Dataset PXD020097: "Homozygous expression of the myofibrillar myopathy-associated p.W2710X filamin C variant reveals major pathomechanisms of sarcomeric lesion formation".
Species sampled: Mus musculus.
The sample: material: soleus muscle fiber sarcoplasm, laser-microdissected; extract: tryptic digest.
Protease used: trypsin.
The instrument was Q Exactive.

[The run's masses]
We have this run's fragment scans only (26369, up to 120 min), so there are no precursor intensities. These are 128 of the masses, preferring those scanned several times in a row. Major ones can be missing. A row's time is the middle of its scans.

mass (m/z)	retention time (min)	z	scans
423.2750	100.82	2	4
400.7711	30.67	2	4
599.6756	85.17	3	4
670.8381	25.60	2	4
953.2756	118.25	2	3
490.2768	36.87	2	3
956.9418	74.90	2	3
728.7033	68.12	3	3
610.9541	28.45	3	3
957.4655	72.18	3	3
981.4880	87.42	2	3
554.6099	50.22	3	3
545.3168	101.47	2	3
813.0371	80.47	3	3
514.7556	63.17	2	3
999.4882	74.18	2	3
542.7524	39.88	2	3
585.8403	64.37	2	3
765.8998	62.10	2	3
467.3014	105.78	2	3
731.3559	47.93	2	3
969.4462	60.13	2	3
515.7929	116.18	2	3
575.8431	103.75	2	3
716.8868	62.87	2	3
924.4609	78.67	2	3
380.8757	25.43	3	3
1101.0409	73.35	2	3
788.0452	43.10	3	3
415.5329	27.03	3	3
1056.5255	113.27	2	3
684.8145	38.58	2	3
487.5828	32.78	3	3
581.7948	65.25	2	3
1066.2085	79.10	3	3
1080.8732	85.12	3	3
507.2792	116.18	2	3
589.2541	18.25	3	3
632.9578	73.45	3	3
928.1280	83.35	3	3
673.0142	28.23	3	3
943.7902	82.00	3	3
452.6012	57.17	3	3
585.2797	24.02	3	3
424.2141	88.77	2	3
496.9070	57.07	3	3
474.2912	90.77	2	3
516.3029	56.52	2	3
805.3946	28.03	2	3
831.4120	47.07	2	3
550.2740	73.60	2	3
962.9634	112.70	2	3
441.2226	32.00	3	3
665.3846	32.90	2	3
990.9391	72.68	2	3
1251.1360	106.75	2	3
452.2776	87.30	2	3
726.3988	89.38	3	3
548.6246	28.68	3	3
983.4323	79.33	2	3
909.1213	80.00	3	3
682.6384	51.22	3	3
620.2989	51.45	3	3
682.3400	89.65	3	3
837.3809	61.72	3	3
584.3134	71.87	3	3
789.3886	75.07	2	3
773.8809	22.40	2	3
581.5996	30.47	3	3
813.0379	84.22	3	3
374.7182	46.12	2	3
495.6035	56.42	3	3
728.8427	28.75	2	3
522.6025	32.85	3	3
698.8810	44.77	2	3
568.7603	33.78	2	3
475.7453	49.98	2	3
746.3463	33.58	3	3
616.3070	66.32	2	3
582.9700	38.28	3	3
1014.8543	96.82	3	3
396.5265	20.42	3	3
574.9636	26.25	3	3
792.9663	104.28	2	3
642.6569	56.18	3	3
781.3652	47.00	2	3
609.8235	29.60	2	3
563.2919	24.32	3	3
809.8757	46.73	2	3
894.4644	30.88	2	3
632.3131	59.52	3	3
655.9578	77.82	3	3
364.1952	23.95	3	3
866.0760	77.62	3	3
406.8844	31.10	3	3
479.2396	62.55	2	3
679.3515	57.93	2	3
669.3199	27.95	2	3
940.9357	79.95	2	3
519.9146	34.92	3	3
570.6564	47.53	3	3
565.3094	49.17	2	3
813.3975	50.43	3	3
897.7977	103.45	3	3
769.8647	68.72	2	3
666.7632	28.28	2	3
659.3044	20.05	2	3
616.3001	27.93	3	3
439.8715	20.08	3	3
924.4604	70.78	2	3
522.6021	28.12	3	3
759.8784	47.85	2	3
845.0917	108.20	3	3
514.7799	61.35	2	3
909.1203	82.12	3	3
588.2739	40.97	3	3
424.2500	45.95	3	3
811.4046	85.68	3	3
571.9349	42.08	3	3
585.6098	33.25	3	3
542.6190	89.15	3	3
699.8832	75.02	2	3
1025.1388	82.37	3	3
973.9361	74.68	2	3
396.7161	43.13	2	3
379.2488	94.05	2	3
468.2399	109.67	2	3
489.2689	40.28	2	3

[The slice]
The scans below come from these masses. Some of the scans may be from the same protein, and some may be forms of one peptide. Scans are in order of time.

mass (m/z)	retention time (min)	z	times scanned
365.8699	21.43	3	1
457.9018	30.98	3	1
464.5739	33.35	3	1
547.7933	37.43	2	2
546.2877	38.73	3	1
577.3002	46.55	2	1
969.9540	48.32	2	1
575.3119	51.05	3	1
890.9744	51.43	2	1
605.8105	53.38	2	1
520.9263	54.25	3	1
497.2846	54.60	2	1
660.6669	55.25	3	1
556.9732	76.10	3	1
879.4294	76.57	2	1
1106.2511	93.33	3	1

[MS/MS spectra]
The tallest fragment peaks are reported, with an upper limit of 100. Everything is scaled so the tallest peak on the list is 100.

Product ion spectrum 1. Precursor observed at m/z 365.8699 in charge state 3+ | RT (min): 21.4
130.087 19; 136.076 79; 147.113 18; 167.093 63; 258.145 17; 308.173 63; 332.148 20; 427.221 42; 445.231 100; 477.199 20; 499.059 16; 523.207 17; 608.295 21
Fragment annotation: y(1) +K (147.113), b(2) +[Carbamidomethyl]-IH (308.173), b(3) +H (445.231), b(4) +Y (608.295), y(1)-17 (130.087), y(2)-18 (258.145), b(3)-18 (427.221), immonium Y (136.076)
Best match: [Carbamidomethyl]-IHHYVIEK [toss-up, 40%] or IH[Carbamidomethyl]HYVIEK [long shot, 30%]
Source protein: Titin (Ttn, A2ASS6), if the peptide is right

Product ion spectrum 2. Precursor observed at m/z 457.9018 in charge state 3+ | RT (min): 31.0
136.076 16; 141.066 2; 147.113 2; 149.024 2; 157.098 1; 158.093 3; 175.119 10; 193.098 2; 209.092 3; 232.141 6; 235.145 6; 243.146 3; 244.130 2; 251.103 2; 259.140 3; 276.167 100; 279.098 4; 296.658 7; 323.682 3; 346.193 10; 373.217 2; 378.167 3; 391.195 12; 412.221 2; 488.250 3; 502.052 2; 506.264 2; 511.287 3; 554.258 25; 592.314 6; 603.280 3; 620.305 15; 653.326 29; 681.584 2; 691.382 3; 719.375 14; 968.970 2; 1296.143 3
Fragment annotation: y(1) +R (175.119), y(2) +T (276.167), y(3) +D (391.195), y(4) +Y (554.258), y(5) +V (653.326), b(5) (620.305), b(6) +V (719.375), y(1)-17 (158.093), y(2)-17 (259.140), b(5)-17 (603.280), a(5) (592.314), a(6) (691.382), internal NK (243.146), internal KD (244.130), internal DY-28 (251.103), internal DY (279.098), internal DYV (378.167), internal KDYV (506.264), immonium Y (136.076)
Best match: VNKDYVVYDTR [near certain, 99%]
Source protein: Titin (Ttn, A2ASS6)

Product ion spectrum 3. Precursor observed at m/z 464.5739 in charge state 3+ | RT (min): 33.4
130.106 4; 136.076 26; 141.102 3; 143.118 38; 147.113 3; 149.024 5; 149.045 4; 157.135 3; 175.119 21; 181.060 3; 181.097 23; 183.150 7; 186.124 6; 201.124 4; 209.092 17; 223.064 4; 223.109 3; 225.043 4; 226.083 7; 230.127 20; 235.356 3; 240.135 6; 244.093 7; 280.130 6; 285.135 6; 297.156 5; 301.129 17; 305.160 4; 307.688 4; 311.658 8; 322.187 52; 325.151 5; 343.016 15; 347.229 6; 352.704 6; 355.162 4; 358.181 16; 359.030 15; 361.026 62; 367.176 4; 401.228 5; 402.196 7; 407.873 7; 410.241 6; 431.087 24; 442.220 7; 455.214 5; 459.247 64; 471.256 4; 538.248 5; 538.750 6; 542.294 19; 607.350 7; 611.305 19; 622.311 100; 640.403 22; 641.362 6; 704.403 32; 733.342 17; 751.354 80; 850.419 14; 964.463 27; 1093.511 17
Fragment annotation: y(1) +R (175.119), y(2) +F (322.187), y(3) +H (459.247), y(3)^2 (230.127), y(4) +Y (622.311), y(4)^2 (311.658), y(5) +E (751.354), y(6) +V (850.419), y(7) +N (964.463), y(8) +E (1093.511), y(9)^2 +K (611.305), y(9)^3 (407.873), b(5) (542.294), b(6) +V (641.362), y(2)-17 (305.160), y(3)-17 (442.220), y(5)-18 (733.342), y(5)-18^2 (367.176), y(8)-18^2 (538.248), y(8)-17^2 (538.750), b(3)-18^2 (141.102), b(4)-18 (410.241), a(2) (143.118), internal EN-18 (226.083), internal EN (244.093), internal HF (285.135), internal YH (301.129), internal KENV (471.256), immonium Y (136.076)
Best match: GLKENVEYHFR [near certain, 99%]
Source protein: Titin (Ttn, A2ASS6)

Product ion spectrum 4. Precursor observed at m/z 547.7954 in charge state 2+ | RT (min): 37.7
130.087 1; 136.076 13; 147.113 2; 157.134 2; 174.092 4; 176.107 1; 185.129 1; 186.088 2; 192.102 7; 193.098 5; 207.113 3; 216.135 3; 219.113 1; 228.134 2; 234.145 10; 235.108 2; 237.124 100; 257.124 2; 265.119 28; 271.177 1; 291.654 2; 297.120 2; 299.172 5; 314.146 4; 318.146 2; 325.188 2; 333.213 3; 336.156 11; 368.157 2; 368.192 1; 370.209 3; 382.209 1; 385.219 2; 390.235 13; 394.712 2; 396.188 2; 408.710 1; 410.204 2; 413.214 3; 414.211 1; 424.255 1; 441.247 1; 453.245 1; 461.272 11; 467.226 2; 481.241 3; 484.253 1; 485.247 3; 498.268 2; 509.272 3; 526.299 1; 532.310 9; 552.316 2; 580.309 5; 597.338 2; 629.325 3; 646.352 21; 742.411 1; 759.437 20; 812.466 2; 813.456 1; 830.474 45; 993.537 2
Fragment annotation: y(1) +K (147.113), y(2) +S (234.145), y(3) +V (333.213), y(4) +G (390.235), y(5) +A (461.272), y(6) +A (532.310), y(7) +N (646.352), y(8) +L (759.437), y(9) +A (830.474), y(10) +Y (993.537), b(2) +TY (265.119), b(3) +A (336.156), y(1)-17 (130.087), y(2)-18 (216.135), y(7)-17 (629.325), y(8)-17 (742.411), y(9)-18 (812.466), b(3)-18 (318.146), a(2) (237.124), internal AL-28 (157.134), internal AL (185.129), internal NA (186.088), internal YA-28 (207.113), internal LN (228.134), internal YA (235.108), internal NAA (257.124), internal ALN (299.172), internal NAAG (314.146), internal ALNA (370.209), immonium Y (136.076)
Best match: TYALNAAGVSK [near certain, 99%]
Source protein: Titin (Ttn, A2ASS6)

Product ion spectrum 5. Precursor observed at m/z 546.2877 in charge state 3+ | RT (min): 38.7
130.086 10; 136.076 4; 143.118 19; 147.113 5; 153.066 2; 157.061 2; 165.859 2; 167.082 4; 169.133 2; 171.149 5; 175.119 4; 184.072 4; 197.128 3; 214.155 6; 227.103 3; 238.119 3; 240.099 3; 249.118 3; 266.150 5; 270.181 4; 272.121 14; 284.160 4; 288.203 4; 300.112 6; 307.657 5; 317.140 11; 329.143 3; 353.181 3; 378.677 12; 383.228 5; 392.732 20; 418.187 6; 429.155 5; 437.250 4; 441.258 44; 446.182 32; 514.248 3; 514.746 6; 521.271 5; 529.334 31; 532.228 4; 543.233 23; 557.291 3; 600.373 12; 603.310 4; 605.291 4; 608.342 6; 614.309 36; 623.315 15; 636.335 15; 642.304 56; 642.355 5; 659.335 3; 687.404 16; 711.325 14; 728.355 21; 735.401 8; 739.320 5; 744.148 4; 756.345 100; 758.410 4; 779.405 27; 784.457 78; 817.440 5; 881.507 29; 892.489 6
Fragment annotation: y(1) +K (147.113), y(5) (529.334), y(6) +A (600.373), y(7) +S (687.404), y(8) +P (784.457), y(8)^2 (392.732), y(9) +P (881.507), y(9)^2 (441.258), b(2) +C[Carbamidomethyl]R (317.140), b(3) +E (446.182), b(4) +P (543.233), b(4)^2 (272.121), b(5) +V (642.304), b(6) +N (756.345), b(6)^2 (378.677), y(1)-17 (130.086), b(2)-17 (300.112), b(3)-17 (429.155), b(6)-17 (739.320), a(3) (418.187), a(5) (614.309), a(6) (728.355), internal PV-28 (169.133), internal PV (197.128), internal EP (227.103), internal PSV-18 (266.150), internal PSV (284.160), internal PPSA (353.181), internal PSVV (383.228)
Best match: C[Carbamidomethyl]REPVNPPSAPSVVK [near certain, 99%]
Source protein: Titin (Ttn, A2ASS6)

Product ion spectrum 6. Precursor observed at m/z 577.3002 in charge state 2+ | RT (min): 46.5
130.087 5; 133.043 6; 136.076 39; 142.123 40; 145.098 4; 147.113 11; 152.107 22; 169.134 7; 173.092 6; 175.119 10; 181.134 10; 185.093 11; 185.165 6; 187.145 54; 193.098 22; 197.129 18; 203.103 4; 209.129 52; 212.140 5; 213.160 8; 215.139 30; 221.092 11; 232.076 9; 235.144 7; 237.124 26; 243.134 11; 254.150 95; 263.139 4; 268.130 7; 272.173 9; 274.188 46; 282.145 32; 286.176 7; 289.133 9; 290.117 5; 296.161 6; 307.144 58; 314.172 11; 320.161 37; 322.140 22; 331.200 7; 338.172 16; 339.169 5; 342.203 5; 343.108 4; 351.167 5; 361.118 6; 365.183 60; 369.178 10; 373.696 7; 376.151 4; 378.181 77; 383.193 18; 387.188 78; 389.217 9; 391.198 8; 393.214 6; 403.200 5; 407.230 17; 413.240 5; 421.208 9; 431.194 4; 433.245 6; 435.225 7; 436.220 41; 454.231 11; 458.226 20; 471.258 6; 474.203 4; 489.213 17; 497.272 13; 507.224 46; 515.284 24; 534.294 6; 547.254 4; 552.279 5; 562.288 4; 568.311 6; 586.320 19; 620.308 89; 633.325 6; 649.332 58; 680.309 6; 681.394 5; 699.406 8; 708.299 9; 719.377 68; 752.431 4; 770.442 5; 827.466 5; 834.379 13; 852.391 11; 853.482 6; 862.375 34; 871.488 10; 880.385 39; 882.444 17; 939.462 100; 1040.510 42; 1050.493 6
Fragment annotation: y(1) +K (147.113), y(2) +C[Carbamidomethyl] (307.144), y(3) +A (378.181), y(4) +E (507.224), y(5) +L (620.308), y(6) +V (719.377), y(7) +Y (882.444), y(8) +G (939.462), y(9) +T (1040.510), b(2) +LT (215.139), b(4) +GY (435.225), b(5) +V (534.294), y(1)-17 (130.087), y(2)-18 (289.133), y(2)-17 (290.117), y(4)-18 (489.213), b(2)-18 (197.129), b(3)-18 (254.150), a(2) (187.145), a(4) (407.230), internal VL-28 (185.165), internal GY-28 (193.098), internal VL (213.160), internal GY (221.092), internal AC[Carbamidomethyl] (232.076), internal YV-28 (235.144), internal LE (243.134), internal YV (263.139), internal LEA-18 (296.161), internal LEA (314.172), internal GYV (320.161), internal TGY (322.140), internal VLE (342.203), internal EAC[Carbamidomethyl]-18 (343.108), internal EAC[Carbamidomethyl] (361.118), internal VLEA (413.240), internal TGYV (421.208), internal GYVL (433.245), internal LEAC[Carbamidomethyl] (474.203), immonium C(cam) (133.043), immonium Y (136.076)
Best match: LTGYVLEAC[Carbamidomethyl]K [near certain, 99%]
Source protein: Titin (Ttn, A2ASS6)

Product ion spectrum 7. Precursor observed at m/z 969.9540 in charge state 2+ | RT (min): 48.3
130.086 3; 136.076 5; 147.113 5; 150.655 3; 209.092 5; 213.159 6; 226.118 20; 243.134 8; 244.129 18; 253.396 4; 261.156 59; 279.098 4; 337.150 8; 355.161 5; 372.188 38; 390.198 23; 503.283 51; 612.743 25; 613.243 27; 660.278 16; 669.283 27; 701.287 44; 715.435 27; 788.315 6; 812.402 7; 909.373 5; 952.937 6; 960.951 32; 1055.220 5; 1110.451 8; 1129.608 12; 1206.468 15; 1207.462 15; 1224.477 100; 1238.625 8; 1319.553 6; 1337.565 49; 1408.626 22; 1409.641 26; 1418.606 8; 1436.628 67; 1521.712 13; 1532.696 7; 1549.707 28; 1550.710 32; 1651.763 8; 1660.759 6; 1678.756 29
Fragment annotation: y(1) +K (147.113), y(2) +N (261.156), y(3) +E (390.198), y(4) +L (503.283), y(6) +LV (715.435), y(11) (1238.625), y(14)^2 +RND (812.402), b(6) (701.287), b(7) +S (788.315), b(11) (1224.477), b(11)^2 (612.743), b(12) +L (1337.565), b(12)^2 (669.283), b(13) +V (1436.628), b(14) +L (1549.707), b(15) +E (1678.756), y(1)-17 (130.086), y(2)-17 (244.129), y(3)-18 (372.188), b(11)-18 (1206.468), b(12)-18 (1319.553), b(12)-18^2 (660.278), b(13)-18 (1418.606), b(14)-17 (1532.696), b(15)-18 (1660.759), a(13) (1408.626), a(14) (1521.712), p-18^2 (960.951), internal LV (213.159), internal LE (243.134), internal YD (279.098), immonium Y (136.076), b(11)^2 M+1 (613.243), b(11)-18 M+1 (1207.462), a(13) M+1 (1409.641), b(14) M+1 (1550.710)
Best match: EADRNDSGTYDLVLENK [near certain, 99%]
Source protein: Titin (Ttn, A2ASS6)

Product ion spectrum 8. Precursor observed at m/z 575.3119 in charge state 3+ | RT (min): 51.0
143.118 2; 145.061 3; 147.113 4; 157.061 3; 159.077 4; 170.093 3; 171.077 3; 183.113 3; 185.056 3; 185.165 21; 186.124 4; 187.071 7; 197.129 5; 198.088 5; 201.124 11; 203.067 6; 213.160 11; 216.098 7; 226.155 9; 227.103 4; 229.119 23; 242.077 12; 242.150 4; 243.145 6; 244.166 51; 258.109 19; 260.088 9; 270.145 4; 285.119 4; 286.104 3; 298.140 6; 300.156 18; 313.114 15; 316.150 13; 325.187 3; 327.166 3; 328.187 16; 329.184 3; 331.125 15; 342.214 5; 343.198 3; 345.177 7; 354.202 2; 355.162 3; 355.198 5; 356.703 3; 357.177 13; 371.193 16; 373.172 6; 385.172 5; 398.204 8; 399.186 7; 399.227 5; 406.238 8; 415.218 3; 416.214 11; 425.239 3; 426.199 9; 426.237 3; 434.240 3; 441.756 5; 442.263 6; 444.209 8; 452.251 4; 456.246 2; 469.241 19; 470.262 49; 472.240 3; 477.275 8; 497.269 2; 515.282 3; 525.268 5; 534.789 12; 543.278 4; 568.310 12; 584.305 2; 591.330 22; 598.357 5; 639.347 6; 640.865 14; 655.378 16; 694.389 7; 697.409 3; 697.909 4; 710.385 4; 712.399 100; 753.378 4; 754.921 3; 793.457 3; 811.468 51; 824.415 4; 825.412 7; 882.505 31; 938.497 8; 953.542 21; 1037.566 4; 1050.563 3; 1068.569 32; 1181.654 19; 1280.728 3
Fragment annotation: y(1) +K (147.113), y(2) +P (244.166), y(4) +PE (470.262), y(5) +K (598.357), y(6) +G (655.378), y(7) +G (712.399), y(7)^2 (356.703), y(8) +V (811.468), y(8)^2 (406.238), y(9) +A (882.505), y(9)^2 (441.756), y(10) +A (953.542), y(10)^2 (477.275), y(11) +D (1068.569), y(11)^2 (534.789), y(12) +L (1181.654), y(12)^2 (591.330), y(13) +V (1280.728), y(13)^2 (640.865), y(14)^2 +L (697.409), y(15)^2 +D (754.921), b(3) +AGS (216.098), b(4) +D (331.125), b(5) +L (444.209), b(6) +V (543.278), y(2)-18 (226.155), y(3)-18 (355.198), y(4)-18 (452.251), y(7)-18 (694.389), y(8)-18 (793.457), y(11)-18 (1050.563), b(3)-18 (198.088), b(4)-18 (313.114), b(5)-18 (426.199), b(6)-18 (525.268), b(8)-18 (753.378), b(9)-18 (824.415), a(5) (416.214), a(6) (515.282), internal GS (145.061), internal DA-28 (159.077), internal SD-18 (185.056), internal LV-28 (185.165), internal GK (186.124), internal DA (187.071), internal DL-28 (201.124), internal SD (203.067), internal LV (213.160), internal PE (227.103), internal DL (229.119), internal GSD-18 (242.077), internal AAV (242.150), internal GGK (243.145), internal DAA (258.109), internal GSD (260.088), internal SDL-18 (298.140), internal LDA (300.156), internal SDL (316.150), internal DLV (328.187), internal VGGK (342.214), internal DAAV (357.177), internal LDAA (371.193), internal GSDL (373.172), internal VLDA (399.227), internal SDLV (415.218), y(14)^2 M+1 (697.909)
Best match: AGSDLVLDAAVGGKPEPK [near certain, 99%]
Source protein: Titin (Ttn, A2ASS6)

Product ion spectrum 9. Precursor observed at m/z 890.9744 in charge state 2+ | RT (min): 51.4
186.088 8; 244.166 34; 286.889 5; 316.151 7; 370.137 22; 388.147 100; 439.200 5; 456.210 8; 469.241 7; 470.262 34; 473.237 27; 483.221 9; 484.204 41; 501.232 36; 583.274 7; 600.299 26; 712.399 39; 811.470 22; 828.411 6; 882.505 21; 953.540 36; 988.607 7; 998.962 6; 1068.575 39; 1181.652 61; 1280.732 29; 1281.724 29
Fragment annotation: y(2) +PK (244.166), y(4) +PE (470.262), y(7) +GGK (712.399), y(8) +V (811.470), y(9) +A (882.505), y(10) +A (953.540), y(11) +D (1068.575), y(12) +L (1181.652), y(13) +V (1280.732), b(2) +[Carbamidomethyl]-AG (186.088), b(4) +SD (388.147), b(5) +L (501.232), b(6) +V (600.299), b(8) +LD (828.411), b(4)-18 (370.137), b(5)-18 (483.221), a(5) (473.237), internal SDL (316.151), y(13) M+1 (1281.724)
Best match: [Carbamidomethyl]-AGSDLVLDAAVGGKPEPK [toss-up, 50%] or AGSD[Carbamidomethyl]LVLDAAVGGKPEPK [long shot, 5%]
Source protein: Titin (Ttn, A2ASS6), if the peptide is right

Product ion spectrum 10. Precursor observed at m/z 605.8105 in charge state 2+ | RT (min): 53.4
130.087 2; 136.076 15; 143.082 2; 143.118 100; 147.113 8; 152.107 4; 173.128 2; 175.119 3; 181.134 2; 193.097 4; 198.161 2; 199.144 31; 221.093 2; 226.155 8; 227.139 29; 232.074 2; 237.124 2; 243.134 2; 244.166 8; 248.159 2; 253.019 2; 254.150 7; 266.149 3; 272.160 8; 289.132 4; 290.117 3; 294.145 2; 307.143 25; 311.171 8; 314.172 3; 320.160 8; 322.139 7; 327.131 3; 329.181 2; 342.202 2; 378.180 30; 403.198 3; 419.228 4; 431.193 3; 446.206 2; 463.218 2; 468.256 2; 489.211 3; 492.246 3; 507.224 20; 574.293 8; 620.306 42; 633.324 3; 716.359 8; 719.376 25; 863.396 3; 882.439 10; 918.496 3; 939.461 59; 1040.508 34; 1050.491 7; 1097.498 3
Compared with scan 6, this peptide measures about 57.02 Da heavier. The peaks in common include scan 6's y(2), y(3), y(4), y(5), y(6), y(7), y(8) and y(9). Shifted by that mass: that scan's b(2) to 272.160, b(4) to 492.246.
Fragment annotation: y(1) +K (147.113), y(2) +C[Carbamidomethyl] (307.143), y(3) +A (378.180), y(4) +E (507.224), y(5) +L (620.306), y(6) +V (719.376), y(7) +Y (882.439), y(8) +G (939.461), y(9) +T (1040.508), b(2) +[Carbamidomethyl]-LT (272.160), b(3) +G (329.181), b(4) +Y (492.246), y(1)-17 (130.087), y(2)-18 (289.132), y(2)-17 (290.117), y(4)-18 (489.211), b(2)-18 (254.150), b(3)-18 (311.171), a(1) (143.118), a(2) (244.166), internal GY-28 (193.097), internal GY (221.093), internal AC[Carbamidomethyl] (232.074), internal LE (243.134), internal LEA (314.172), internal GYV (320.160), internal TGY (322.139), internal VLE (342.202), immonium Y (136.076)
Best match: [Carbamidomethyl]-LTGYVLEAC[Carbamidomethyl]K [very likely, 85%]
Source protein: Titin (Ttn, A2ASS6)

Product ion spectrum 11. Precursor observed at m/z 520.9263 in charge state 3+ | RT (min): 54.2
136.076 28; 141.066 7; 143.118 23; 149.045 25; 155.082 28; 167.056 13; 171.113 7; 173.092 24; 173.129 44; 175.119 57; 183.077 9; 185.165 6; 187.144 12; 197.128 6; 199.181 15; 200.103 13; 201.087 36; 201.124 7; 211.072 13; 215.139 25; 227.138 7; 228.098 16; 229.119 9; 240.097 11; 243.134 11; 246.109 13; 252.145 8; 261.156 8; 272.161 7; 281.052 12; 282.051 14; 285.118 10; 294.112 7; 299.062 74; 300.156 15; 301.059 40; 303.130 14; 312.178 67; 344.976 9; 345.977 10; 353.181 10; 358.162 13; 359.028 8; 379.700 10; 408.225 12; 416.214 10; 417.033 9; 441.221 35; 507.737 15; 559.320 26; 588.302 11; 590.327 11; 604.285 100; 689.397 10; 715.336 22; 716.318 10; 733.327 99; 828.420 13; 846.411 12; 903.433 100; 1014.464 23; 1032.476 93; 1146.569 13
Fragment annotation: y(1) +R (175.119), y(2) +H (312.178), y(3) +E (441.221), y(4) +Y (604.285), y(5) +E (733.327), y(6) +L (846.411), y(7) +G (903.433), y(8) +E (1032.476), b(2) +[Carbamidomethyl]-ST (246.109), b(3) +G (303.130), b(4) +L (416.214), y(5)-18^2 (358.162), y(8)-18 (1014.464), y(8)-18^2 (507.737), b(2)-18 (228.098), b(3)-18 (285.118), internal GL-28 (143.118), internal GL (171.113), internal IE-28 (215.139), internal IE (243.134), internal TGL (272.161), internal IEG (300.156), immonium Y (136.076)
Best match: [Carbamidomethyl]-STGLIEGLEYEHR [likely, 75%]
Source protein: Titin (Ttn, A2ASS6), if the peptide is right

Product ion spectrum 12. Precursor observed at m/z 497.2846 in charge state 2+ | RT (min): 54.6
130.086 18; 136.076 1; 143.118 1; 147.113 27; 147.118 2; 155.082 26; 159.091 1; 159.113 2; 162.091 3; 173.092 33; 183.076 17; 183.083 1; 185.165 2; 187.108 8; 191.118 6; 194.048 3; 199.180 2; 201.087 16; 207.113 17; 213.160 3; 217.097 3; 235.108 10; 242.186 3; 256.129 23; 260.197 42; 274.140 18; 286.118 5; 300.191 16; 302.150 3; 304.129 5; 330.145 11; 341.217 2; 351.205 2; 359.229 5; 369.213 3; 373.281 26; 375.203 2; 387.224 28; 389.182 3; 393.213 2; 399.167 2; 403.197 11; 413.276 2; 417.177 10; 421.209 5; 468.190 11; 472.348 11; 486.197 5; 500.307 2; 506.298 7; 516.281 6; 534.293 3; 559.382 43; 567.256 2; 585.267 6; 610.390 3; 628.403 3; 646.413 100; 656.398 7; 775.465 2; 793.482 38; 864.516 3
Fragment annotation: y(1) +K (147.113), y(2) +I (260.197), y(3) +I (373.281), y(4) +V (472.348), y(5) +S (559.382), y(6) +S (646.413), y(7) +F (793.482), y(8) +A (864.516), b(2) +EA (201.087), y(1)-17 (130.086), y(2)-18 (242.186), y(6)-18 (628.403), y(7)-18 (775.465), b(2)-18 (183.076), b(3)-18 (330.145), b(4)-18 (417.177), a(2) (173.092), internal SV-28 (159.113), internal VI-28 (185.165), internal SV (187.108), internal FS-28 (207.113), internal VI (213.160), internal FS-18 (217.097), internal FS (235.108), internal SSV-18 (256.129), internal SSV (274.140), internal SVI (300.191), internal SSVI (387.224), internal SVII (413.276), internal FSSV (421.209)
Best match: EAFSSVIIK [near certain, 99%]
Source protein: Titin (Ttn, A2ASS6)

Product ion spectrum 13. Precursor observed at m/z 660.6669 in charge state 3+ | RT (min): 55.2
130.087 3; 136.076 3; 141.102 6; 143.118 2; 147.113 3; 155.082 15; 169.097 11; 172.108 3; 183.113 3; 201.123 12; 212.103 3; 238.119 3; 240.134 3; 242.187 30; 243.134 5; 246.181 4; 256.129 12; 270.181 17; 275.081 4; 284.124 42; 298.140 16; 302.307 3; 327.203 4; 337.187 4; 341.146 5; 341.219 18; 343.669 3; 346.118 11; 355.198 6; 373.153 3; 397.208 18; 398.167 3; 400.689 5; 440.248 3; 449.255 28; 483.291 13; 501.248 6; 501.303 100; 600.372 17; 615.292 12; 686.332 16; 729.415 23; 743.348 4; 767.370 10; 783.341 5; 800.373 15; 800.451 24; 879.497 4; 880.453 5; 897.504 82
Fragment annotation: y(1) +K (147.113), y(2) +V (246.181), y(5) +PGT (501.303), y(6) +V (600.372), y(7) +E (729.415), y(8) +A (800.451), y(9) +P (897.504), y(9)^2 (449.255), b(2) +[Carbamidomethyl]-VL (270.181), b(3) +A (341.219), b(4) +C[Carbamidomethyl] (501.248), b(5) +N (615.292), b(6) +A (686.332), b(7) +G (743.348), b(8) +G (800.373), y(1)-17 (130.087), y(5)-18 (483.291), y(9)-18 (879.497), y(9)-18^2 (440.248), b(8)-17 (783.341), a(2) (242.187), internal PA-28 (141.102), internal GP (155.082), internal PA (169.097), internal TV-18 (183.113), internal TV (201.123), internal GGP (212.103), internal PGT-18 (238.119), internal PGT (256.129), internal C[Carbamidomethyl]N (275.081), internal PGE (284.124), internal EPA (298.140), internal GPGE (341.146), internal AC[Carbamidomethyl]N (346.118), internal VPGT (355.198), internal PAEV (397.208)
Best match: [Carbamidomethyl]-VLAC[Carbamidomethyl]NAGGPGEPAEVPGTVK [likely, 75%]
Source protein: Titin (Ttn, A2ASS6), if the peptide is right

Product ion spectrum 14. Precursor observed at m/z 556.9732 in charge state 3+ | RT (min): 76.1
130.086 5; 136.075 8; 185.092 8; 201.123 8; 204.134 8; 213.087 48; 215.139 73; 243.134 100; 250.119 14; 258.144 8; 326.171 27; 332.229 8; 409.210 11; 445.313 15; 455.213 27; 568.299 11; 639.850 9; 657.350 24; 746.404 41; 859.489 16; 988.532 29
Fragment annotation: y(2) +K[Carbamidomethyl]K (332.229), y(3) +L (445.313), y(6) +ADD (746.404), y(7) +L (859.489), y(8) +E (988.532), y(11)^2 +PDL (657.350), b(2) +LE (243.134), b(5) +IPD (568.299), y(1)-17 (130.086), a(2) (215.139), internal PD-28 (185.092), internal PD (213.087), internal IPD (326.171), internal EIPD (455.213)
Best match: LEIPDLELADDLK[Carbamidomethyl]K [toss-up, 45%] or LEIPDLELADDLKK[Carbamidomethyl] [long shot, 25%]
Source protein: Titin (Ttn, A2ASS6), if the peptide is right

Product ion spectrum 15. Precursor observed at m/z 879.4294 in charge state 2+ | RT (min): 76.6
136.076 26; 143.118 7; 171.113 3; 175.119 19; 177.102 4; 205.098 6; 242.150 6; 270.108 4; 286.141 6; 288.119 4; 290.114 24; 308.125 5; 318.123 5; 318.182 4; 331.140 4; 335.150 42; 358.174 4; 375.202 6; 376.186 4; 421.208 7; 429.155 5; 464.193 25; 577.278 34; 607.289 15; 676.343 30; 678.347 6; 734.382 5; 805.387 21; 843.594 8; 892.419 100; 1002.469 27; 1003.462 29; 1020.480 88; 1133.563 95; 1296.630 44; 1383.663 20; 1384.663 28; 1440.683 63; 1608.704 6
Fragment annotation: y(1) +R (175.119), y(2) +C[Carbamidomethyl] (335.150), y(3) +E (464.193), y(4) +I (577.278), y(5) +V (676.343), y(6) +E (805.387), y(7) +S (892.419), y(8) +Q (1020.480), y(9) +L (1133.563), y(10) +Y (1296.630), y(11) +S (1383.663), y(12) +G (1440.683), b(2) +FG (205.098), b(3) +I (318.182), b(4) +G (375.202), y(2)-17 (318.123), y(8)-18 (1002.469), y(8)-17 (1003.462), b(6)-18 (607.289), a(2) (177.102), internal GI-28 (143.118), internal GI (171.113), internal LQ (242.150), internal GSY-18 (290.114), internal GSY (308.125), internal IGSY (421.208), immonium Y (136.076), y(11) M+1 (1384.663)
Best match: FGIGSYLQSEVIEC[Carbamidomethyl]R [near certain, 99%]
Source protein: Titin (Ttn, A2ASS6)

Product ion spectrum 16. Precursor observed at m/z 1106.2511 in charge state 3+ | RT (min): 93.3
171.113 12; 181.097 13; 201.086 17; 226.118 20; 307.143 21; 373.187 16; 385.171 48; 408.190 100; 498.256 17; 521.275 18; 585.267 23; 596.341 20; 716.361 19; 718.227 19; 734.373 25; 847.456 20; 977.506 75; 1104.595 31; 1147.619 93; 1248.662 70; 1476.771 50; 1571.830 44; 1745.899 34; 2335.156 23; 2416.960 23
Fragment annotation: y(2) +C[Carbamidomethyl]K (307.143), y(3) +T (408.190), y(4) +I (521.275), y(8) (977.506), y(10) +GI (1147.619), y(11) +T (1248.662), y(13) +DL (1476.771), y(16) +PTA (1745.899), b(2) +EA (201.086), b(7) (734.373), b(8) +I (847.456), b(10) +KE (1104.595), b(14) (1571.830), b(7)-18 (716.361), internal GI (171.113), internal PQ (226.118), internal PTAD (385.171), internal PTADL (498.256)
Best match: EAFSSVIIKEPQIEPTADLTGITNQLITC[Carbamidomethyl]K [very likely, 90%]
Source protein: Titin (Ttn, A2ASS6)

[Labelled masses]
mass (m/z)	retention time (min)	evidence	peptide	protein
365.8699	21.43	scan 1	[Carbamidomethyl]-IHHYVIEK (only a guess)	Ttn, if the peptide is right
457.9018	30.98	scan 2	VNKDYVVYDTR	Ttn
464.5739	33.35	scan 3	GLKENVEYHFR	Ttn
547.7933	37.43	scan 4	TYALNAAGVSK	Ttn
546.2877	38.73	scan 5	C[Carbamidomethyl]REPVNPPSAPSVVK	Ttn
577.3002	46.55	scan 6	LTGYVLEAC[Carbamidomethyl]K	Ttn
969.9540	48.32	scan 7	EADRNDSGTYDLVLENK	Ttn
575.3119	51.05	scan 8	AGSDLVLDAAVGGKPEPK	Ttn
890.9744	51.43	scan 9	[Carbamidomethyl]-AGSDLVLDAAVGGKPEPK (only a guess)	Ttn, if the peptide is right
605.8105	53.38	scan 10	[Carbamidomethyl]-LTGYVLEAC[Carbamidomethyl]K	Ttn
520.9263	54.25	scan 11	[Carbamidomethyl]-STGLIEGLEYEHR (uncertain)	Ttn, if the peptide is right
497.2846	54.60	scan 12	EAFSSVIIK	Ttn
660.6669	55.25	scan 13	[Carbamidomethyl]-VLAC[Carbamidomethyl]NAGGPGEPAEVPGTVK (uncertain)	Ttn, if the peptide is right
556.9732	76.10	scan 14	LEIPDLELADDLK[Carbamidomethyl]K (only a guess)	Ttn, if the peptide is right
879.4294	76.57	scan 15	FGIGSYLQSEVIEC[Carbamidomethyl]R	Ttn
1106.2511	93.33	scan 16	EAFSSVIIKEPQIEPTADLTGITNQLITC[Carbamidomethyl]K	Ttn

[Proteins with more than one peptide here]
- Scans 2, 3, 4, 5, 6, 7, 8, 10, 12, 15 and 16: 10 peptides of Titin (Ttn, A2ASS6). These scans cover residues 30036-30050, 30420-30449, 30704-30714, 30850-30867, 31078-31088, 31455-31464, 31701-31715, 31985-32001 and 32080-32090 of its 35213 residues. Scans 1, 9, 11, 13 and 14 may belong here too.